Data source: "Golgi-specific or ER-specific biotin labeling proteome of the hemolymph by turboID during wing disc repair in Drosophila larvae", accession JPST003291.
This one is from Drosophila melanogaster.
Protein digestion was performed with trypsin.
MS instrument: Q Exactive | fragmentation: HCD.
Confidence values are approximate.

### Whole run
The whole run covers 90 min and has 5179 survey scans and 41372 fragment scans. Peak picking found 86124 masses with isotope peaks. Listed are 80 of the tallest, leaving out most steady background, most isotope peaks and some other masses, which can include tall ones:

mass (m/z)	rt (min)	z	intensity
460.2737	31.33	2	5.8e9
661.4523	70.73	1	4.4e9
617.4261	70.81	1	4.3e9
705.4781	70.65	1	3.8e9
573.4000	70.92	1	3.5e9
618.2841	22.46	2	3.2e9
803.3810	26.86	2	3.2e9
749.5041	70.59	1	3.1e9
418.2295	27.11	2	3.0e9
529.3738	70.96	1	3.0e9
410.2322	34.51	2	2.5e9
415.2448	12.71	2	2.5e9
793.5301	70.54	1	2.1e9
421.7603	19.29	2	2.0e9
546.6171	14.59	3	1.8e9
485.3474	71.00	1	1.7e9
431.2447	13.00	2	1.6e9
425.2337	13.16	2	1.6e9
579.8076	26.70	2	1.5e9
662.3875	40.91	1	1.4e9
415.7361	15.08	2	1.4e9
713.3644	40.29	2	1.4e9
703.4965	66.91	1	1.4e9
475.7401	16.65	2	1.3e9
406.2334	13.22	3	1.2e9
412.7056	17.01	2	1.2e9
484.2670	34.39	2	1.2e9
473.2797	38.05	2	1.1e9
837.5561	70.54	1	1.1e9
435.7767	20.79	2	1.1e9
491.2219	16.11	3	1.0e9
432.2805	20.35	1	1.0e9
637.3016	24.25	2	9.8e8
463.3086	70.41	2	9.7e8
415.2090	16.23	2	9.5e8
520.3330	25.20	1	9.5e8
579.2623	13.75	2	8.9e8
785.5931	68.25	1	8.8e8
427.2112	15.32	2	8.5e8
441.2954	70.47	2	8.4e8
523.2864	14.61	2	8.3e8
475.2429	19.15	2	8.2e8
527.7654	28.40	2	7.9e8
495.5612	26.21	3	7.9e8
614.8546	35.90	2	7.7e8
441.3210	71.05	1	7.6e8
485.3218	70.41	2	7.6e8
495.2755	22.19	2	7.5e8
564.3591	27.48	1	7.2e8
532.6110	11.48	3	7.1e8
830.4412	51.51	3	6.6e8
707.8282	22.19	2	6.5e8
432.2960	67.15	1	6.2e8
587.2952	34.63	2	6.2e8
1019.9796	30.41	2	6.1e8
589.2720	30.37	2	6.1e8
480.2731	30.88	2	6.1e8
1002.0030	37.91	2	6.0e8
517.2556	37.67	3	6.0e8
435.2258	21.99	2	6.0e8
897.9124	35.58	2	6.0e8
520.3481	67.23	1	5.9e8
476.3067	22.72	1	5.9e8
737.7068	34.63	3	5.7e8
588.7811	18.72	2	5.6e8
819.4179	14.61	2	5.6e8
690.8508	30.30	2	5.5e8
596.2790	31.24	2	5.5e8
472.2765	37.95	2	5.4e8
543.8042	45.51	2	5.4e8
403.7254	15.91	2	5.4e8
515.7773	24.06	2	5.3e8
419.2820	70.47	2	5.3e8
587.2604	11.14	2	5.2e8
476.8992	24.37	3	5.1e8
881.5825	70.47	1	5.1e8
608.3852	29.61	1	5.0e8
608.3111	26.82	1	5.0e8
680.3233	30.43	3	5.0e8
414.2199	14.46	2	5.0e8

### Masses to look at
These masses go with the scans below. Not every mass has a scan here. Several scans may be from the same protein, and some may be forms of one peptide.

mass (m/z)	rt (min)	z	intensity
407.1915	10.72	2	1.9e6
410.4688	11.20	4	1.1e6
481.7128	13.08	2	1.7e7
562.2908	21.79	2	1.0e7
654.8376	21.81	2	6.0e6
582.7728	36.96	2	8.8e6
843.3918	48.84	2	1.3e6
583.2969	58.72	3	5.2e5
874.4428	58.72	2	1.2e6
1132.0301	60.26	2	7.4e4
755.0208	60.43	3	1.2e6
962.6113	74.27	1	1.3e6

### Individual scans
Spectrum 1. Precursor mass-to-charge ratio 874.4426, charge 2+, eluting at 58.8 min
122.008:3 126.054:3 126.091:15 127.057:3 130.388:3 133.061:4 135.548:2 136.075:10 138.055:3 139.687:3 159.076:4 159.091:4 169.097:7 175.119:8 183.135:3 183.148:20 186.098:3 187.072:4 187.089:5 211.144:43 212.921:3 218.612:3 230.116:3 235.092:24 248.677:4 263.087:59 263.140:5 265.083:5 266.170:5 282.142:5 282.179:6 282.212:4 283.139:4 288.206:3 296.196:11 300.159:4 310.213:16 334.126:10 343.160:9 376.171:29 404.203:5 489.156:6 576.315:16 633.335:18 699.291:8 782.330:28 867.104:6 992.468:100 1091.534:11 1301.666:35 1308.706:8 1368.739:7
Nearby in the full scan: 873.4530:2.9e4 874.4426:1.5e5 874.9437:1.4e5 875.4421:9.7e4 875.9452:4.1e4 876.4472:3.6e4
Top candidate: LC[+45.9877]LAPLVPIC[+45.9877]GPGQFK
Match confidence: fairly high
Lower-ranked matches: nothing close
Protein: Hemolectin, isoform A (Hml, Q9VU94)
Peak assignments: internal-AP (169.097), internal-PL-CO (183.148), internal-PL (211.144), a2 (235.092), b2 (263.087), internal-LAP (282.179), internal-PGQ (283.139), internal-PLV (310.213), internal-C[+45.9877]LA (334.126), b3 (376.171), y5 (576.315), y6 (633.335), y7 (782.330), y9 (992.468), y10 (1091.534), y12 (1301.666)

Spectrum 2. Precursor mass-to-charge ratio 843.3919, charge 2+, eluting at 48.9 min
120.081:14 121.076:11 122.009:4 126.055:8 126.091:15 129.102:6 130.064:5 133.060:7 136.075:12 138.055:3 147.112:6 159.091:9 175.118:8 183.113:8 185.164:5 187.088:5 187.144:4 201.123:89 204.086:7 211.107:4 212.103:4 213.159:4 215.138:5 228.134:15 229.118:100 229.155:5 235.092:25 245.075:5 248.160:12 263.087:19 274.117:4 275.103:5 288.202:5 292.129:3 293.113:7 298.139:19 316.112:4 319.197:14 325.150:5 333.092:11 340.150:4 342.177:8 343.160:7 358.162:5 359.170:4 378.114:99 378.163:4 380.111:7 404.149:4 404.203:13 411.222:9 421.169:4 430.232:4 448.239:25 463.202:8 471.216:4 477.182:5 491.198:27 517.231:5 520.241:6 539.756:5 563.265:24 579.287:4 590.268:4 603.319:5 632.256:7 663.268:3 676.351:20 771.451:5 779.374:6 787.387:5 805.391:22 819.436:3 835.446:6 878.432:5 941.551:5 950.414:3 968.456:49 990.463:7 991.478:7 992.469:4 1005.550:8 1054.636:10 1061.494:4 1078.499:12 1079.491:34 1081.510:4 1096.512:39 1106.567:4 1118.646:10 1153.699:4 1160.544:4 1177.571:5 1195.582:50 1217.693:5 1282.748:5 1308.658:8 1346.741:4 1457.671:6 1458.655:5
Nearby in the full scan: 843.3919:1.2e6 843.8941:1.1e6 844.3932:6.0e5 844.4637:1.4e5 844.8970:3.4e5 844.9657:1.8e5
Top candidate: DLC[+45.9877]IVQYELDEATK
Match confidence: fairly high
Lower-ranked matches: nothing close
Protein: Hemolectin, isoform A (Hml, Q9VU94)
Peak assignments: y1-H2O (129.102), immonium Y (136.075), y1 (147.112), internal-IV-CO (185.164), a2 (201.123), b2-H2O (211.107), internal-IV (213.159), internal-VQ (228.134), b2 (229.118), internal-LC[+45.9877]-CO (235.092), internal-DE (245.075), y2 (248.160), internal-LC[+45.9877] (263.087), internal-YE-H2O (275.103), internal-QY (292.129), internal-YE (293.113), internal-DEA (316.112), y3 (319.197), internal-ELD-H2O (340.150), internal-ELD (358.162), b3 (378.114), internal-QYE (421.169), y4-H2O (430.232), y4 (448.239), a4 (463.202), b4 (491.198), internal-VQYE (520.241), y9-H2O 2+ (539.756), y5 (563.265), b5 (590.268), y6 (676.351), y7-H2O (787.387), y7 (805.391), y8 (968.456), y9-H2O (1078.499), y9-NH3 (1079.491), y9 (1096.512), y10-H2O (1177.571), y10 (1195.582), y11 (1308.658), y12 (1457.671)

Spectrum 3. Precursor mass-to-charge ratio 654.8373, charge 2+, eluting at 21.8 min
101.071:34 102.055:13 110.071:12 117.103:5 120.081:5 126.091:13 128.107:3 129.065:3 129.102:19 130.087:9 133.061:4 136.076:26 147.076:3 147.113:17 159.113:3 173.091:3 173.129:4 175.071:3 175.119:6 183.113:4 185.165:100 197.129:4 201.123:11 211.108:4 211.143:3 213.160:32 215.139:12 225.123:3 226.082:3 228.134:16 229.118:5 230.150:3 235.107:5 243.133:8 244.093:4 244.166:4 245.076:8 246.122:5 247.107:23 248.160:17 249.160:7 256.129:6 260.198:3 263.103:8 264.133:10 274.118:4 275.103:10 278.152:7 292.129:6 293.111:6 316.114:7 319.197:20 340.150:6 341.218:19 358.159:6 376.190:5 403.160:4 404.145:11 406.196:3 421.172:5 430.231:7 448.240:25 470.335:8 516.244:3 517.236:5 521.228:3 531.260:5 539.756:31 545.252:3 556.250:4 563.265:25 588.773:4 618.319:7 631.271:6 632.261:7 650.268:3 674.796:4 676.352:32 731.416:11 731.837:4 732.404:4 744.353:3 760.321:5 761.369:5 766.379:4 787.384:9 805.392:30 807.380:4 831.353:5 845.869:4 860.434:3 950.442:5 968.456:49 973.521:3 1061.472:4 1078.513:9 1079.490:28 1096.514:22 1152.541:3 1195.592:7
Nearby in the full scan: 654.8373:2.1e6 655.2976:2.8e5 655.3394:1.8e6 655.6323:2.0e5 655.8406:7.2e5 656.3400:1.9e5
Relative to scan 2, the neutral mass is about 377.11 Da lighter. The peaks in common include that scan's y3, y4, y5, y6, y7, y8, y9 and y10. Moved by the same mass: that scan's b5 to 213.160 (b2 here).
Top candidate: IVQYELDEATK
Match confidence: high
Lower-ranked matches: nothing close
Protein: Hemolectin, isoform A (Hml, Q9VU94)
Peak assignments: immonium Q (101.071), immonium E (102.055), y1-H2O (129.102), y1-NH3 (130.087), immonium Y (136.076), y1 (147.113), internal-AT (173.091), a2 (185.165), internal-LD-CO (201.123), b2 (213.160), internal-EL-CO (215.139), internal-EL-H2O (225.123), internal-VQ (228.134), internal-LD (229.118), y2-H2O (230.150), internal-EL (243.133), internal-DE (245.076), y2 (248.160), internal-QY-CO (264.133), internal-YE-H2O (275.103), internal-QY (292.129), internal-YE (293.111), internal-DEA (316.114), y3 (319.197), internal-ELD-H2O (340.150), b3 (341.218), internal-ELD (358.159), internal-QYE-H2O (403.160), internal-YEL (406.196), internal-QYE (421.172), y4-H2O (430.231), y4 (448.240), internal-YELD (521.228), y9-H2O 2+ (539.756), y5-H2O (545.252), y5 (563.265), y6 (676.352), y7-H2O (787.384), y7 (805.392), y8-H2O (950.442), y8 (968.456), y9-H2O (1078.513), y9-NH3 (1079.490), y9 (1096.514), y10 (1195.592)

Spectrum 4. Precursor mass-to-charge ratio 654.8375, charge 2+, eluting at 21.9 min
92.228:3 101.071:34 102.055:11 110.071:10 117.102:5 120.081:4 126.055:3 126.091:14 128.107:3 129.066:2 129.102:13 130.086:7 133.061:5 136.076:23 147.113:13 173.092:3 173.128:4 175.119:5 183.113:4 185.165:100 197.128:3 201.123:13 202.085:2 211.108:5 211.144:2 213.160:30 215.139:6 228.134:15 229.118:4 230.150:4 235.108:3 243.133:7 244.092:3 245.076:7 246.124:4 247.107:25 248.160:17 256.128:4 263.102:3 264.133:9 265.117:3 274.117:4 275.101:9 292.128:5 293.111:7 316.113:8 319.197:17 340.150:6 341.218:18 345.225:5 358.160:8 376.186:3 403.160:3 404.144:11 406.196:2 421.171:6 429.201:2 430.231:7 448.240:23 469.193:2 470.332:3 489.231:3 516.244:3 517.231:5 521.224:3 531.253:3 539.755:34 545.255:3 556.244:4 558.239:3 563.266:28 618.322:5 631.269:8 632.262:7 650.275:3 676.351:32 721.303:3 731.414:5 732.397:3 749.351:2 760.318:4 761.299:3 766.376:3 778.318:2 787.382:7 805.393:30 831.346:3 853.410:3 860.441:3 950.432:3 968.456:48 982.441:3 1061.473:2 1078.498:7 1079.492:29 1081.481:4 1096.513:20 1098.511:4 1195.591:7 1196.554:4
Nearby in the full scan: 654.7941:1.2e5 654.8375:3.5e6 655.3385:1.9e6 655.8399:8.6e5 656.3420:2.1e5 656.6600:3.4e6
The same precursor as scan 3 and at about the same time. The peaks in common include that scan's y3, y4, y5, y6, y7, y8, y9 and y10.
Top candidate: IVQYELDEATK
Match confidence: high
Lower-ranked matches: nothing close
Protein: Hemolectin, isoform A (Hml, Q9VU94)
Peak assignments: immonium Q (101.071), immonium E (102.055), y1-H2O (129.102), y1-NH3 (130.086), immonium Y (136.076), y1 (147.113), internal-AT (173.092), a2 (185.165), internal-LD-CO (201.123), b2 (213.160), internal-EL-CO (215.139), internal-VQ (228.134), internal-LD (229.118), y2-H2O (230.150), internal-EL (243.133), internal-DE (245.076), y2 (248.160), internal-QY-CO (264.133), internal-YE-CO (265.117), internal-YE-H2O (275.101), internal-QY (292.128), internal-YE (293.111), internal-DEA (316.113), y3 (319.197), internal-ELD-H2O (340.150), b3 (341.218), internal-ELD (358.160), internal-QYE-H2O (403.160), internal-YEL (406.196), internal-QYE (421.171), internal-LDEA (429.201), y4-H2O (430.231), y4 (448.240), internal-YELD (521.224), y9-H2O 2+ (539.755), y5-H2O (545.255), y5 (563.266), y6 (676.351), y7-H2O (787.382), y7 (805.393), y8 (968.456), y9-H2O (1078.498), y9-NH3 (1079.492), y9 (1096.513), y10 (1195.591)

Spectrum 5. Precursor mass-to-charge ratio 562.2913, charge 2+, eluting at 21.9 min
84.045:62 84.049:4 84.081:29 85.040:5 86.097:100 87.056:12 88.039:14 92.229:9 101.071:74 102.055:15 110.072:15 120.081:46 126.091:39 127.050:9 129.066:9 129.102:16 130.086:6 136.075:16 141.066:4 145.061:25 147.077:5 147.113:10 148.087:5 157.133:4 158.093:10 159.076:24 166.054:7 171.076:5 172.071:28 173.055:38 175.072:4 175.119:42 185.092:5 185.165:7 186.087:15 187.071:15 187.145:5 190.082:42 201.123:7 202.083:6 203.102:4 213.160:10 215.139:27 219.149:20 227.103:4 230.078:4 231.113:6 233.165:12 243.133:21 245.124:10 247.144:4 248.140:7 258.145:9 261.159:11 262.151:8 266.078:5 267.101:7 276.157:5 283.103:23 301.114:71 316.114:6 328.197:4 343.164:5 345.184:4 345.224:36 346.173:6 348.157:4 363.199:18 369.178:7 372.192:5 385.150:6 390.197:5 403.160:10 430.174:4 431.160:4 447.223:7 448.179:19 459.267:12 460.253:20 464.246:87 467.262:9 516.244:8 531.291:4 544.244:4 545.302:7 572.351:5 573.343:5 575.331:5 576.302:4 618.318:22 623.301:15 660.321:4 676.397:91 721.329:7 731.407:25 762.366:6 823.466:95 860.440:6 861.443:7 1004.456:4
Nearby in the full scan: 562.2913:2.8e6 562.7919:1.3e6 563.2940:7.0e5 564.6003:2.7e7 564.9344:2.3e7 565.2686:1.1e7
Top candidate: DGQFLVTTSR
Match confidence: high
Lower-ranked matches: nothing close
Protein: Hemolectin, isoform A (Hml, Q9VU94)
Peak assignments: immonium Q-NH3 (84.045), immonium L/I (86.097), a1 (88.039), immonium Q (101.071), immonium F (120.081), a2 (145.061), y1-NH3 (158.093), b2 (173.055), y1 (175.119), internal-TT-H2O (185.092), internal-LV-CO (185.165), internal-GQ (186.087), internal-VT (201.123), internal-TT (203.102), internal-LV (213.160), internal-FL-CO (233.165), y2-NH3 (245.124), internal-FL (261.159), y2 (262.151), b3-H2O (283.103), b3 (301.114), y3-H2O (345.184), y3-NH3 (346.173), y3 (363.199), b4-H2O (430.174), b4-NH3 (431.160), y4-NH3 (447.223), b4 (448.179), y4 (464.246), y8-H2O 2+ (467.262), b5-NH3 (544.244), y5-H2O (545.302), y6 (676.397), y7 (823.466)

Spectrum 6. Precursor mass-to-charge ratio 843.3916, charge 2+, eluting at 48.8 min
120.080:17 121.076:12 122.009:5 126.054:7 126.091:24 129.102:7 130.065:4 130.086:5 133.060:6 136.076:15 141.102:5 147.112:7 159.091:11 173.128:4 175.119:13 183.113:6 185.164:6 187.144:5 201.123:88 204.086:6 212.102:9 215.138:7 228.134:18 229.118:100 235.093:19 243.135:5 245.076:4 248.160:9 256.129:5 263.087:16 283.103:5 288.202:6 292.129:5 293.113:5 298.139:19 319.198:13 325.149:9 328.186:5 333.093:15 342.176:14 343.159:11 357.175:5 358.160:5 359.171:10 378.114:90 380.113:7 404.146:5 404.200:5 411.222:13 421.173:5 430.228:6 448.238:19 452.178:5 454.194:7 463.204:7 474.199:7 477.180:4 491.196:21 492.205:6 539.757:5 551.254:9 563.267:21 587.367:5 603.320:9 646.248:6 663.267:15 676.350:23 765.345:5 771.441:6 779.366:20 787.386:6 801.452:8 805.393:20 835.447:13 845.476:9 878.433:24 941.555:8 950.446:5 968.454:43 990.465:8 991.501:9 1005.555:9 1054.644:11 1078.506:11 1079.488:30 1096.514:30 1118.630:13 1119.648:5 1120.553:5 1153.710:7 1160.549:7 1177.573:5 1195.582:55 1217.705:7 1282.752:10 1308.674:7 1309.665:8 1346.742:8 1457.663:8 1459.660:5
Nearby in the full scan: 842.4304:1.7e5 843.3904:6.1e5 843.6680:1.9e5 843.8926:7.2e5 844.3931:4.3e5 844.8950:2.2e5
The same precursor as scan 2 and at about the same time. Recurring here: scan 2's y5, y6, y7, y8, y9, y10, y11 and y12.
Top candidate: DLC[+45.9877]IVQYELDEATK
Match confidence: fairly high
Lower-ranked matches: nothing close
Protein: Hemolectin, isoform A (Hml, Q9VU94)
Peak assignments: y1-H2O (129.102), y1-NH3 (130.086), immonium Y (136.076), y1 (147.112), a2 (201.123), internal-EL-CO (215.138), internal-VQ (228.134), b2 (229.118), internal-LC[+45.9877]-CO (235.093), internal-EL (243.135), internal-DE (245.076), y2 (248.160), internal-LC[+45.9877] (263.087), internal-QY (292.129), internal-YE (293.113), y3 (319.198), internal-ELD (358.160), b3 (378.114), internal-QYE (421.173), y4-H2O (430.228), y4 (448.238), a4 (463.204), b4 (491.196), y9-H2O 2+ (539.757), y5 (563.267), y6 (676.350), y7-H2O (787.386), y7 (805.393), y8-H2O (950.446), y8 (968.454), y9-H2O (1078.506), y9-NH3 (1079.488), y9 (1096.514), y10-H2O (1177.573), y10 (1195.582), y11 (1308.674), y12 (1457.663)

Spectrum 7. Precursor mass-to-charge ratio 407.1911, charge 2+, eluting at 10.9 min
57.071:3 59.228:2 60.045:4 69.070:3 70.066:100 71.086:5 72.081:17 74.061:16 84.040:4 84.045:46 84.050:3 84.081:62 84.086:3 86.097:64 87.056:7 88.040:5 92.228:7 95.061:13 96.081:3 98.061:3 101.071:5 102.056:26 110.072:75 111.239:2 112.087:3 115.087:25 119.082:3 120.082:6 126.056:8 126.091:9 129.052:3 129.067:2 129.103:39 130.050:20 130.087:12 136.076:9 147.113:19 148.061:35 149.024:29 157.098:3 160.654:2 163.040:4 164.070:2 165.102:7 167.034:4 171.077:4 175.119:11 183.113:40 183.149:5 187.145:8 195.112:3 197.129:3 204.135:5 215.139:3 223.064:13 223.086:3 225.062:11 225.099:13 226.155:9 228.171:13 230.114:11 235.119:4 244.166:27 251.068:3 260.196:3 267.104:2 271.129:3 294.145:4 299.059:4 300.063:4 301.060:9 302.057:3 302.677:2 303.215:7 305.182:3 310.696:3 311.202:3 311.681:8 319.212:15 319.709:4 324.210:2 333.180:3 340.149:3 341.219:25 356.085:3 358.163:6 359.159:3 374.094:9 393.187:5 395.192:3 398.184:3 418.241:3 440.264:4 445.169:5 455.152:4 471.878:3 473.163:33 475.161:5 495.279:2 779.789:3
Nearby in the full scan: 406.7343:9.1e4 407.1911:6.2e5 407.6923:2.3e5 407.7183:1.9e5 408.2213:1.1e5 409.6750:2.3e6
Top candidate: HSC[+45.9877]VPPK
Match confidence: fairly high
Lower-ranked matches: nothing close
Protein: Hemolectin, isoform A (Hml, Q9VU94)
Peak assignments: immonium S (60.045), immonium P (70.066), immonium V (72.081), immonium K-NH3 (84.081), immonium H (110.072), y1-H2O (129.103), y1-NH3 (130.087), y1 (147.113), b2 (225.099), y2-H2O (226.155), y2 (244.166), y3 (341.219), b3-H2O (356.085), b3 (374.094), precursor-H2O 2+ (398.184), a4 (445.169), b4-H2O (455.152), b4 (473.163)

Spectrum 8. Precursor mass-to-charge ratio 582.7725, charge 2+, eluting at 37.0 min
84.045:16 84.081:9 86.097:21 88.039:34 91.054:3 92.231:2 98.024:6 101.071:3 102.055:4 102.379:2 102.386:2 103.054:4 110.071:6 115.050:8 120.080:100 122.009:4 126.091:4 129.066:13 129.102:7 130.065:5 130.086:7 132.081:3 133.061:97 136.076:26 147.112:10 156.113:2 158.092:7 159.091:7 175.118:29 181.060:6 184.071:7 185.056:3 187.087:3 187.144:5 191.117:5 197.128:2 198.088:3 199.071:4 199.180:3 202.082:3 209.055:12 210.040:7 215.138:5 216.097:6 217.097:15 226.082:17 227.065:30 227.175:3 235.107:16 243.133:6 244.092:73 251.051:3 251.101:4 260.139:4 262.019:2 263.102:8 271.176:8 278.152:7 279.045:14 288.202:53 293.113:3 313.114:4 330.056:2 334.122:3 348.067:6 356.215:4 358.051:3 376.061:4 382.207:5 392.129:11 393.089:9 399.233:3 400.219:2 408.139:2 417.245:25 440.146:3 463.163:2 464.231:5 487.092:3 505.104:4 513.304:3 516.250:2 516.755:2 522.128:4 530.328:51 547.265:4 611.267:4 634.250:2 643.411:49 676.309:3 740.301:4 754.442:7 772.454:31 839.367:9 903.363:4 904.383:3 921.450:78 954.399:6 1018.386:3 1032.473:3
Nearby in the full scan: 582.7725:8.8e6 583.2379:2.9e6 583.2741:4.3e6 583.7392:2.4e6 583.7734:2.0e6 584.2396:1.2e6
Top candidate: DQC[+45.9877]EIIELR
Match confidence: fairly high
Lower-ranked matches: nothing close
Protein: Hemolectin, isoform A (Hml, Q9VU94)
Peak assignments: immonium E-H2O (84.045), immonium L/I (86.097), a1 (88.039), immonium Q (101.071), immonium E (102.055), y1-NH3 (158.092), y1 (175.118), internal-II-CO (199.180), internal-EI-CO (215.138), a2 (216.097), b2-H2O (226.082), b2-NH3 (227.065), internal-II (227.175), internal-EI (243.133), b2 (244.092), internal-C[+45.9877]E-CO (251.051), y2-NH3 (271.176), internal-C[+45.9877]E (279.045), y2 (288.202), internal-EII (356.215), b3-NH3 (376.061), internal-C[+45.9877]EI (392.129), b3 (393.089), y3-H2O (399.233), y3-NH3 (400.219), y3 (417.245), b4-NH3 (505.104), y4-NH3 (513.304), y8-H2O 2+ (516.250), y8-H2O 2+ isotope (516.755), b4 (522.128), y4 (530.328), y5 (643.411), y6-H2O (754.442), y6 (772.454), y7 (921.450), y8-NH3 (1032.473)

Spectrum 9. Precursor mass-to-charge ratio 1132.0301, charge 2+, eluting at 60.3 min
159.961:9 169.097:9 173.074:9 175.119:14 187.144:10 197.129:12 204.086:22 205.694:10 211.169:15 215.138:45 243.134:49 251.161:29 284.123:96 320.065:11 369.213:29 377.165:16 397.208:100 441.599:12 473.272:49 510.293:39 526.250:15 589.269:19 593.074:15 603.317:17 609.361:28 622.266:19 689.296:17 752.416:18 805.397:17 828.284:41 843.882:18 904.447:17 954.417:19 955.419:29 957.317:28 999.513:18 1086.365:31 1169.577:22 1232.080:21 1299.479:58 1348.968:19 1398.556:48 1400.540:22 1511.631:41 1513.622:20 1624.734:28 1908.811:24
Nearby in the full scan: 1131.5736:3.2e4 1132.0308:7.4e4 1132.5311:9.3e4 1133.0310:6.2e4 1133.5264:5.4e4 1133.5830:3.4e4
Top candidate: ELLPGEIIVNVEEGC[+45.9877]C[+45.9877]PTQK
Match confidence: fairly high
Lower-ranked matches: nothing close
Protein: Hemolectin, isoform A (Hml, Q9VU94)
Peak assignments: a2 (215.138), b2 (243.134), internal-PGE (284.123), internal-LPGE (397.208), y4 (473.272), b5 (510.293), internal-PGEIIV (609.361), y5 (622.266), b7 (752.416), y7 (828.284), y17 2+ (954.417), y8 (957.317), y9 (1086.365), y11 (1299.479), y12 (1398.556), y13 (1511.631), y14 (1624.734)

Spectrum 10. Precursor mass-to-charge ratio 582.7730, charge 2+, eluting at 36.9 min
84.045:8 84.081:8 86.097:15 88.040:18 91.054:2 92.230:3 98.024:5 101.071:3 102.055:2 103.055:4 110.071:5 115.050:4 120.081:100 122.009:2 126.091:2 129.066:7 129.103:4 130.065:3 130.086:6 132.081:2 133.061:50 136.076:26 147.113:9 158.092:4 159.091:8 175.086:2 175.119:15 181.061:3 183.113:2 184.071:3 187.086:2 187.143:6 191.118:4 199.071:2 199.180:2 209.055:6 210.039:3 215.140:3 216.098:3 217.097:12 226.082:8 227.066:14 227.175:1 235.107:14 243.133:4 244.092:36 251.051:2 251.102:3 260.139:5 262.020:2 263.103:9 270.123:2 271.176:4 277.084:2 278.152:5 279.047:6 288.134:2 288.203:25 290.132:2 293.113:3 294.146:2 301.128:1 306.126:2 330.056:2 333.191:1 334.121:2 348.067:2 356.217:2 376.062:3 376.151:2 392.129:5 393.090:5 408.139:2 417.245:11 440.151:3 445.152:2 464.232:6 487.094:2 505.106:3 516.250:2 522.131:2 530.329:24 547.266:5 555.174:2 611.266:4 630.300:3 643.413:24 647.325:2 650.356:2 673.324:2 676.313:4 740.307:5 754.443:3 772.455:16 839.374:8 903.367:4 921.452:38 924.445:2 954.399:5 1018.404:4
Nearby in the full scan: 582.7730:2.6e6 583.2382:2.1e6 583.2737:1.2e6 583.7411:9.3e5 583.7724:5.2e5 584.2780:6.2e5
Same precursor as scan 8 and at about the same time. Recurring here: scan 8's b4, y1, y2, y3, y4, y5, y6 and y7.
Top candidate: DQC[+45.9877]EIIELR
Match confidence: fairly high
Lower-ranked matches: nothing close
Protein: Hemolectin, isoform A (Hml, Q9VU94)
Peak assignments: immonium E-H2O (84.045), immonium L/I (86.097), a1 (88.040), immonium Q (101.071), immonium E (102.055), y1-NH3 (158.092), y1 (175.119), a2 (216.098), b2-H2O (226.082), b2-NH3 (227.066), b2 (244.092), y2-NH3 (271.176), y2 (288.203), internal-EII (356.217), b3-NH3 (376.062), internal-C[+45.9877]EI (392.129), b3 (393.090), y3 (417.245), b4-NH3 (505.106), y8-H2O 2+ (516.250), b4 (522.131), y4 (530.329), y5 (643.413), y6-H2O (754.443), y6 (772.455), y7 (921.452)
Probable second peptide in the scan: FDYEM[Oxidation]WMK, charge 2, m/z 583.24; its peaks: y1 (147.113), b2 (263.103), y2 (278.152), y3 (464.232), y4 (611.266), y5 (740.307), y6 (903.367), y7 (1018.404)

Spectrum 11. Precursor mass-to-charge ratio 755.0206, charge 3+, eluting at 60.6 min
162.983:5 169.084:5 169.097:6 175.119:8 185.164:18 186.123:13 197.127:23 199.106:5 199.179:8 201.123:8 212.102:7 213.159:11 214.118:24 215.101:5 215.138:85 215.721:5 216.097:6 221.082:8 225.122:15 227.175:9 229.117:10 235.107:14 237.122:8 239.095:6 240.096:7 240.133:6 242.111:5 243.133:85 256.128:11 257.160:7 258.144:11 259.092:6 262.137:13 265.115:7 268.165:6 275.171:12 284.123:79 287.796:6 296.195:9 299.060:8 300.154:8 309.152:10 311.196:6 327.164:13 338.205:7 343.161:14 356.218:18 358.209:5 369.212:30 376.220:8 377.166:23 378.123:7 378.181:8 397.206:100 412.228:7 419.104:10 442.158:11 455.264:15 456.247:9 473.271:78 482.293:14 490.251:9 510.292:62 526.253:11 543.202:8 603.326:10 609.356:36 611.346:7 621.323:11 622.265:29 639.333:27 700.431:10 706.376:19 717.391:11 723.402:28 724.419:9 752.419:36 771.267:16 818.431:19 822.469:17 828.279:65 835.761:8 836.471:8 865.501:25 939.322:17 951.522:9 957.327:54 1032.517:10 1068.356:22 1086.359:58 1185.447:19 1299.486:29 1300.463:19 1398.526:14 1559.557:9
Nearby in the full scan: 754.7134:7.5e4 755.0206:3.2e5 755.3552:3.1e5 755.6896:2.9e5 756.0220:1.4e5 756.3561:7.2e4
Same neutral mass as scan 9, in a different charge state and at about the same time. Recurring here: scan 9's b7, y4, y5, y7, y8, y9, y11 and y12.
Top candidate: ELLPGEIIVNVEEGC[+45.9877]C[+45.9877]PTQK
Match confidence: fairly high
Lower-ranked matches: nothing close
Protein: Hemolectin, isoform A (Hml, Q9VU94)
Peak assignments: internal-IV-CO (185.164), internal-VN-CO (186.123), internal-PT (199.106), internal-LL-CO (199.179), internal-VE-CO (201.123), internal-IV (213.159), internal-VN (214.118), a2 (215.138), b2-H2O (225.122), internal-LL (227.175), internal-VE (229.117), b2 (243.133), y2-H2O (257.160), y2-NH3 (258.144), internal-EE (259.092), internal-LPG (268.165), y2 (275.171), internal-PGE (284.123), internal-GEI (300.154), internal-PTQ-H2O (309.152), internal-PTQ (327.164), b3-H2O (338.205), internal-NVE (343.161), b3 (356.218), y3-H2O (358.209), y3 (376.220), internal-LPGE (397.206), y4-H2O (455.264), y4-NH3 (456.247), y4 (473.271), a5 (482.293), b5 (510.292), internal-PGEIIV (609.356), b6-H2O (621.323), y5 (622.265), b6 (639.333), a7 (724.419), b7 (752.419), y6 (771.267), y7 (828.279), b8 (865.501), y8-H2O (939.322), y8 (957.327), y9-H2O (1068.356), y9 (1086.359), y10 (1185.447), y11 (1299.486), y12 (1398.526)

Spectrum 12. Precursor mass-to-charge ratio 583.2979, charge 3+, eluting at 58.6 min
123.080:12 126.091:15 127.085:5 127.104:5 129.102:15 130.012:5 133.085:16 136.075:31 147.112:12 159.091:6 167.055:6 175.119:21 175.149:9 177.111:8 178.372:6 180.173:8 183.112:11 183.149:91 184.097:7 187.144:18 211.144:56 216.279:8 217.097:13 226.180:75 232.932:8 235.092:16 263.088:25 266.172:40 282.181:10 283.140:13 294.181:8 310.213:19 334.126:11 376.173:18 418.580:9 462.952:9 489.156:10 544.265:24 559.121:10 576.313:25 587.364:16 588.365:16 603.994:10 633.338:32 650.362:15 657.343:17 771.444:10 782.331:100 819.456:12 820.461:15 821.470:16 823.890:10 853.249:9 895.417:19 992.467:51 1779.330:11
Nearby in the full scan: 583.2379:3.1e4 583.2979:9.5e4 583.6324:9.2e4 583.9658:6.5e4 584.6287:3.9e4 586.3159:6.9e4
Same neutral mass as scan 1, in a different charge state and at about the same time. The peaks in common include that scan's b2, b3, y5, y6, y7 and y9.
Top candidate: LC[+45.9877]LAPLVPIC[+45.9877]GPGQFK
Match confidence: fairly high
Lower-ranked matches: nothing close
Protein: Hemolectin, isoform A (Hml, Q9VU94)
Peak assignments: y1-H2O (129.102), y1 (147.112), a2 (235.092), b2 (263.088), internal-LAP (282.181), internal-PGQ (283.140), y2 (294.181), internal-PLV (310.213), internal-C[+45.9877]LA (334.126), b3 (376.173), b5 (544.265), y5 (576.313), y6 (633.338), b6 (657.343), y7 (782.331), y8 (895.417), y9 (992.467)

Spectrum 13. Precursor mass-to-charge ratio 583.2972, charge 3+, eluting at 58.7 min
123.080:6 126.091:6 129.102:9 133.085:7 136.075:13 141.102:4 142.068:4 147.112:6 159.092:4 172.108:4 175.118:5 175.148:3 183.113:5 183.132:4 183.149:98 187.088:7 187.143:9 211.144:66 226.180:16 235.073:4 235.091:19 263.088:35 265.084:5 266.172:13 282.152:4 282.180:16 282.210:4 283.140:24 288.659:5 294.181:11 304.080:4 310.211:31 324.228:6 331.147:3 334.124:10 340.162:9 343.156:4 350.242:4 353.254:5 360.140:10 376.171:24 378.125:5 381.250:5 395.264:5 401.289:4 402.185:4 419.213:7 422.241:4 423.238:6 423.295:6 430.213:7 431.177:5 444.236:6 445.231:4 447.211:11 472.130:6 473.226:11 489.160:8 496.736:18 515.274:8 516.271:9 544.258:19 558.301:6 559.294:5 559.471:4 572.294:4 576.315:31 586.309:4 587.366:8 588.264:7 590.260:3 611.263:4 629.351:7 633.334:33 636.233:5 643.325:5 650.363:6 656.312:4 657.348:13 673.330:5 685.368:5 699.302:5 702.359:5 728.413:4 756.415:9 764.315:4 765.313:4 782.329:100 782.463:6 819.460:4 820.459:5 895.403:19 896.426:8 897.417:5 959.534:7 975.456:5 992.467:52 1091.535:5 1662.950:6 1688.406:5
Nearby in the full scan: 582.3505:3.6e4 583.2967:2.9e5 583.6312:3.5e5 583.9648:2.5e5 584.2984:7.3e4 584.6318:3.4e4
Same neutral mass as scan 1, in a different charge state and at about the same time. Recurring here: scan 1's b2, b3, y5, y6, y7, y9 and y10.
Top candidate: LC[+45.9877]LAPLVPIC[+45.9877]GPGQFK
Match confidence: fairly high
Lower-ranked matches: nothing close
Protein: Hemolectin, isoform A (Hml, Q9VU94)
Peak assignments: y1-H2O (129.102), y1 (147.112), a2 (235.091), b2 (263.088), internal-LAP (282.180), internal-PGQ (283.140), y5 2+ (288.659), y2 (294.181), internal-C[+45.9877]GP (304.080), internal-PLV (310.211), internal-C[+45.9877]LA (334.124), internal-GPGQ (340.162), internal-PIC[+45.9877] (360.140), b3 (376.171), internal-APLV (381.250), internal-LAPL (395.264), a4 (419.213), y3 (422.241), internal-LVPI (423.295), internal-C[+45.9877]LAP (431.177), b4 (447.211), y9 2+ (496.736), b5 (544.258), y5-NH3 (559.294), y5 (576.315), a6 (629.351), y6 (633.334), b6 (657.348), a7 (728.413), b7 (756.415), y7-NH3 (765.313), y7 (782.329), y8 (895.403), y9 (992.467), y10 (1091.535)

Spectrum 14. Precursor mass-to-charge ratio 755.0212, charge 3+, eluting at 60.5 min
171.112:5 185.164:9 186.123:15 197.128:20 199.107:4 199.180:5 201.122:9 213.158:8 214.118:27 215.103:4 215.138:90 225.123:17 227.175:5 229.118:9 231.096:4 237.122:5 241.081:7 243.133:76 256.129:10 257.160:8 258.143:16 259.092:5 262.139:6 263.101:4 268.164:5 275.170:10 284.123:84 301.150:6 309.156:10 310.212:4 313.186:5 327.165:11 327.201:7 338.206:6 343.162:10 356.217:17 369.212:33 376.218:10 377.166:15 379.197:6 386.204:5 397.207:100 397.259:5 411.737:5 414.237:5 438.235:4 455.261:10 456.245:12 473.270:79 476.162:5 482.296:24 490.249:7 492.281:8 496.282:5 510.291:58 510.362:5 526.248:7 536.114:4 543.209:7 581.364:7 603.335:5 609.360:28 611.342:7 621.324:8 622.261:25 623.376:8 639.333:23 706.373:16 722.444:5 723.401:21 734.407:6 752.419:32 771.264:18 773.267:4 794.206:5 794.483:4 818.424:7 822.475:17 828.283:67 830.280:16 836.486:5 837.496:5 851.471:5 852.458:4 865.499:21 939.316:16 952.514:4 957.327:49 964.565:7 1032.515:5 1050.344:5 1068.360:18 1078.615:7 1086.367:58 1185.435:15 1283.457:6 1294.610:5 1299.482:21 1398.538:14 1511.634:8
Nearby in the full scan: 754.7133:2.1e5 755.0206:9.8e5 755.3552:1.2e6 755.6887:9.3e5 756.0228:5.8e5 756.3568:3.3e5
Same precursor as scan 11 and at about the same time. The peaks in common include scan 11's y5, y6, y7, y8, y9, y10, y11 and y12.
Top candidate: ELLPGEIIVNVEEGC[+45.9877]C[+45.9877]PTQK
Match confidence: fairly high
Lower-ranked matches: nothing close
Protein: Hemolectin, isoform A (Hml, Q9VU94)
Peak assignments: internal-PT-CO (171.112), internal-IV-CO (185.164), internal-VN-CO (186.123), internal-PT (199.107), internal-LL-CO (199.180), internal-VE-CO (201.122), internal-IV (213.158), internal-VN (214.118), a2 (215.138), b2-H2O (225.123), internal-LL (227.175), internal-VE (229.118), internal-EE-CO (231.096), internal-EE-H2O (241.081), b2 (243.133), y2-H2O (257.160), y2-NH3 (258.143), internal-EE (259.092), internal-LPG (268.164), y2 (275.170), internal-PGE (284.123), internal-PTQ-H2O (309.156), internal-VNV (313.186), internal-PTQ (327.165), internal-IVN (327.201), b3-H2O (338.206), internal-NVE (343.162), b3 (356.217), y3 (376.218), internal-LPGE (397.207), y4-H2O (455.261), y4-NH3 (456.245), y4 (473.270), internal-C[+45.9877]PTQ (476.162), a5 (482.296), b5-H2O (492.281), b5 (510.291), internal-PGEIIV (609.360), b6-H2O (621.324), y5 (622.261), b6 (639.333), b7-H2O (734.407), b7 (752.419), y6 (771.264), y7 (828.283), b8 (865.499), y8-H2O (939.316), y8 (957.327), b9 (964.565), y9-H2O (1068.360), b10 (1078.615), y9 (1086.367), y10 (1185.435), y11 (1299.482), y12 (1398.538), y13 (1511.634)

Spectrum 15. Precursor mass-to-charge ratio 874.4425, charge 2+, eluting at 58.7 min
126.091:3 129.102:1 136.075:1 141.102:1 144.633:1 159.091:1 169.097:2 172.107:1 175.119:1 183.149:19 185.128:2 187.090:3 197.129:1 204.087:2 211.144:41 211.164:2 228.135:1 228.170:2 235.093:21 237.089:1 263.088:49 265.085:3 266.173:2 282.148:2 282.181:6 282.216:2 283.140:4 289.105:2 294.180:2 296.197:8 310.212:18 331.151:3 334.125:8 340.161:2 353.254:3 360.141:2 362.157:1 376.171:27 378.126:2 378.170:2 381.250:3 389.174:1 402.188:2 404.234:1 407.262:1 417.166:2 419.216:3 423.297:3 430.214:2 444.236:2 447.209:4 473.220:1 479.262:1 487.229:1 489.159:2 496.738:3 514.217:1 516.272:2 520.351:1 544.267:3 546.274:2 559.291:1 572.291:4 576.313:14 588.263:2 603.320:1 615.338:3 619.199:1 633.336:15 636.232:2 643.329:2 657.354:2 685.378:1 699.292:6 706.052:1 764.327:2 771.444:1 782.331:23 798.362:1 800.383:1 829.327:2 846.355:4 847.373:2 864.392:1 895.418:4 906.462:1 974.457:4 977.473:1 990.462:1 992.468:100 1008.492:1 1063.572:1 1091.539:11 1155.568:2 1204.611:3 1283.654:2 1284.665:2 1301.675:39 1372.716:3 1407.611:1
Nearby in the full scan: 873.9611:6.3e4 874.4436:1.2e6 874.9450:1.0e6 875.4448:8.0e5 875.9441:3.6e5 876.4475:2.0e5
The same precursor as scan 1 and at about the same time. The peaks in common include scan 1's b2, b3, y5, y6, y7, y9, y10 and y12.
Top candidate: LC[+45.9877]LAPLVPIC[+45.9877]GPGQFK
Match confidence: fairly high
Lower-ranked matches: nothing close
Protein: Hemolectin, isoform A (Hml, Q9VU94)
Peak assignments: y1-H2O (129.102), internal-AP-CO (141.102), internal-AP (169.097), internal-PL-CO (183.149), internal-LA (185.128), internal-VP (197.129), internal-PL (211.144), a2 (235.093), b2 (263.088), internal-LAP (282.181), internal-PGQ (283.140), y2 (294.180), internal-PLV (310.212), internal-C[+45.9877]LA (334.125), internal-GPGQ (340.161), internal-PIC[+45.9877] (360.141), b3 (376.171), internal-APLV (381.250), internal-PLVP (407.262), internal-PIC[+45.9877]G (417.166), a4 (419.216), internal-LVPI (423.297), b4 (447.209), y4 (479.262), y9 2+ (496.738), internal-PIC[+45.9877]GP (514.217), internal-PLVPI (520.351), b5 (544.267), y10 2+ (546.274), y5-NH3 (559.291), y5 (576.313), y6 (633.336), b6 (657.354), y7 (782.331), y8 (895.418), y9 (992.468), y10 (1091.539), y11 (1204.611), y12 (1301.675), y13 (1372.716)

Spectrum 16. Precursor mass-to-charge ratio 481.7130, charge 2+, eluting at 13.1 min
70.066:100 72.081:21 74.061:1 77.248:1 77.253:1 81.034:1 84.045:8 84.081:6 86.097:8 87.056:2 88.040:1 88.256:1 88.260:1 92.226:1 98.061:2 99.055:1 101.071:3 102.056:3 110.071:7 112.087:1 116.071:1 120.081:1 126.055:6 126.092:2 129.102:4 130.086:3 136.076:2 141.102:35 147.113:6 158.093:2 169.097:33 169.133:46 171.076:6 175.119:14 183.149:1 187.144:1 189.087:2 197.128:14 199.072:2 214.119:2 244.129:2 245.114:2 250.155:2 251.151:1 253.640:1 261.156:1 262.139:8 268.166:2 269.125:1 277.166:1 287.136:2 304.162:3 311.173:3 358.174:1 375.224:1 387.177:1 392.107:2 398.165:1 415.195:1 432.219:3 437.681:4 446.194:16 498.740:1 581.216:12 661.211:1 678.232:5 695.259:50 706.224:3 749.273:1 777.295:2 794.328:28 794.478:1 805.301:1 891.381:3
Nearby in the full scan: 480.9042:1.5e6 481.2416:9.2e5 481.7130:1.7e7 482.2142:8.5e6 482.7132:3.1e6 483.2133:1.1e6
Top candidate: APVNC[+45.9877]QER
Match confidence: fairly high
Lower-ranked matches: nothing close
Protein: Hemolectin, isoform A (Hml, Q9VU94)
Peak assignments: immonium P (70.066), immonium V (72.081), immonium E-H2O (84.045), immonium N (87.056), immonium Q (101.071), immonium E (102.056), immonium R-NH3 (112.087), a2 (141.102), y1-NH3 (158.093), b2 (169.097), internal-PV-CO (169.133), y1 (175.119), internal-PV (197.128), internal-VN (214.119), b3-H2O (250.155), b3 (268.166), y2-NH3 (287.136), y2 (304.162), internal-PVN (311.173), internal-NC[+45.9877]Q (392.107), y3-NH3 (415.195), y3 (432.219), y7-NH3 2+ (437.681), y7 2+ (446.194), y4 (581.216), y5-NH3 (678.232), y5 (695.259), y6-NH3 (777.295), y6 (794.328), y7 (891.381)

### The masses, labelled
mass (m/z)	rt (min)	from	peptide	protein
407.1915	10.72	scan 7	HSC[+45.9877]VPPK	Hml
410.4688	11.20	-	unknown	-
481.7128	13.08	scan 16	APVNC[+45.9877]QER	Hml
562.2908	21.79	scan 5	DGQFLVTTSR	Hml
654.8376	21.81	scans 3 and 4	IVQYELDEATK	Hml
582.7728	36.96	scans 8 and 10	DQC[+45.9877]EIIELR	Hml
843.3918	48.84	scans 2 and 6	DLC[+45.9877]IVQYELDEATK	Hml
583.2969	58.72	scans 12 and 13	LC[+45.9877]LAPLVPIC[+45.9877]GPGQFK	Hml
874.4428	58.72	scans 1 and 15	LC[+45.9877]LAPLVPIC[+45.9877]GPGQFK	Hml
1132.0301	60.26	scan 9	ELLPGEIIVNVEEGC[+45.9877]C[+45.9877]PTQK	Hml
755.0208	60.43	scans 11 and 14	ELLPGEIIVNVEEGC[+45.9877]C[+45.9877]PTQK	Hml
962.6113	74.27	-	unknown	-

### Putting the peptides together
- Scans 1, 2, 3, 4, 5, 6, 7, 8, 9, 10, 11, 12, 13, 14, 15 and 16: 8 peptides of Hemolectin, isoform A (Hml, Q9VU94). These scans cover residues 3464-3479, 3499-3527, 3538-3545, 3562-3582 and 3675-3684 of its 3843 residues.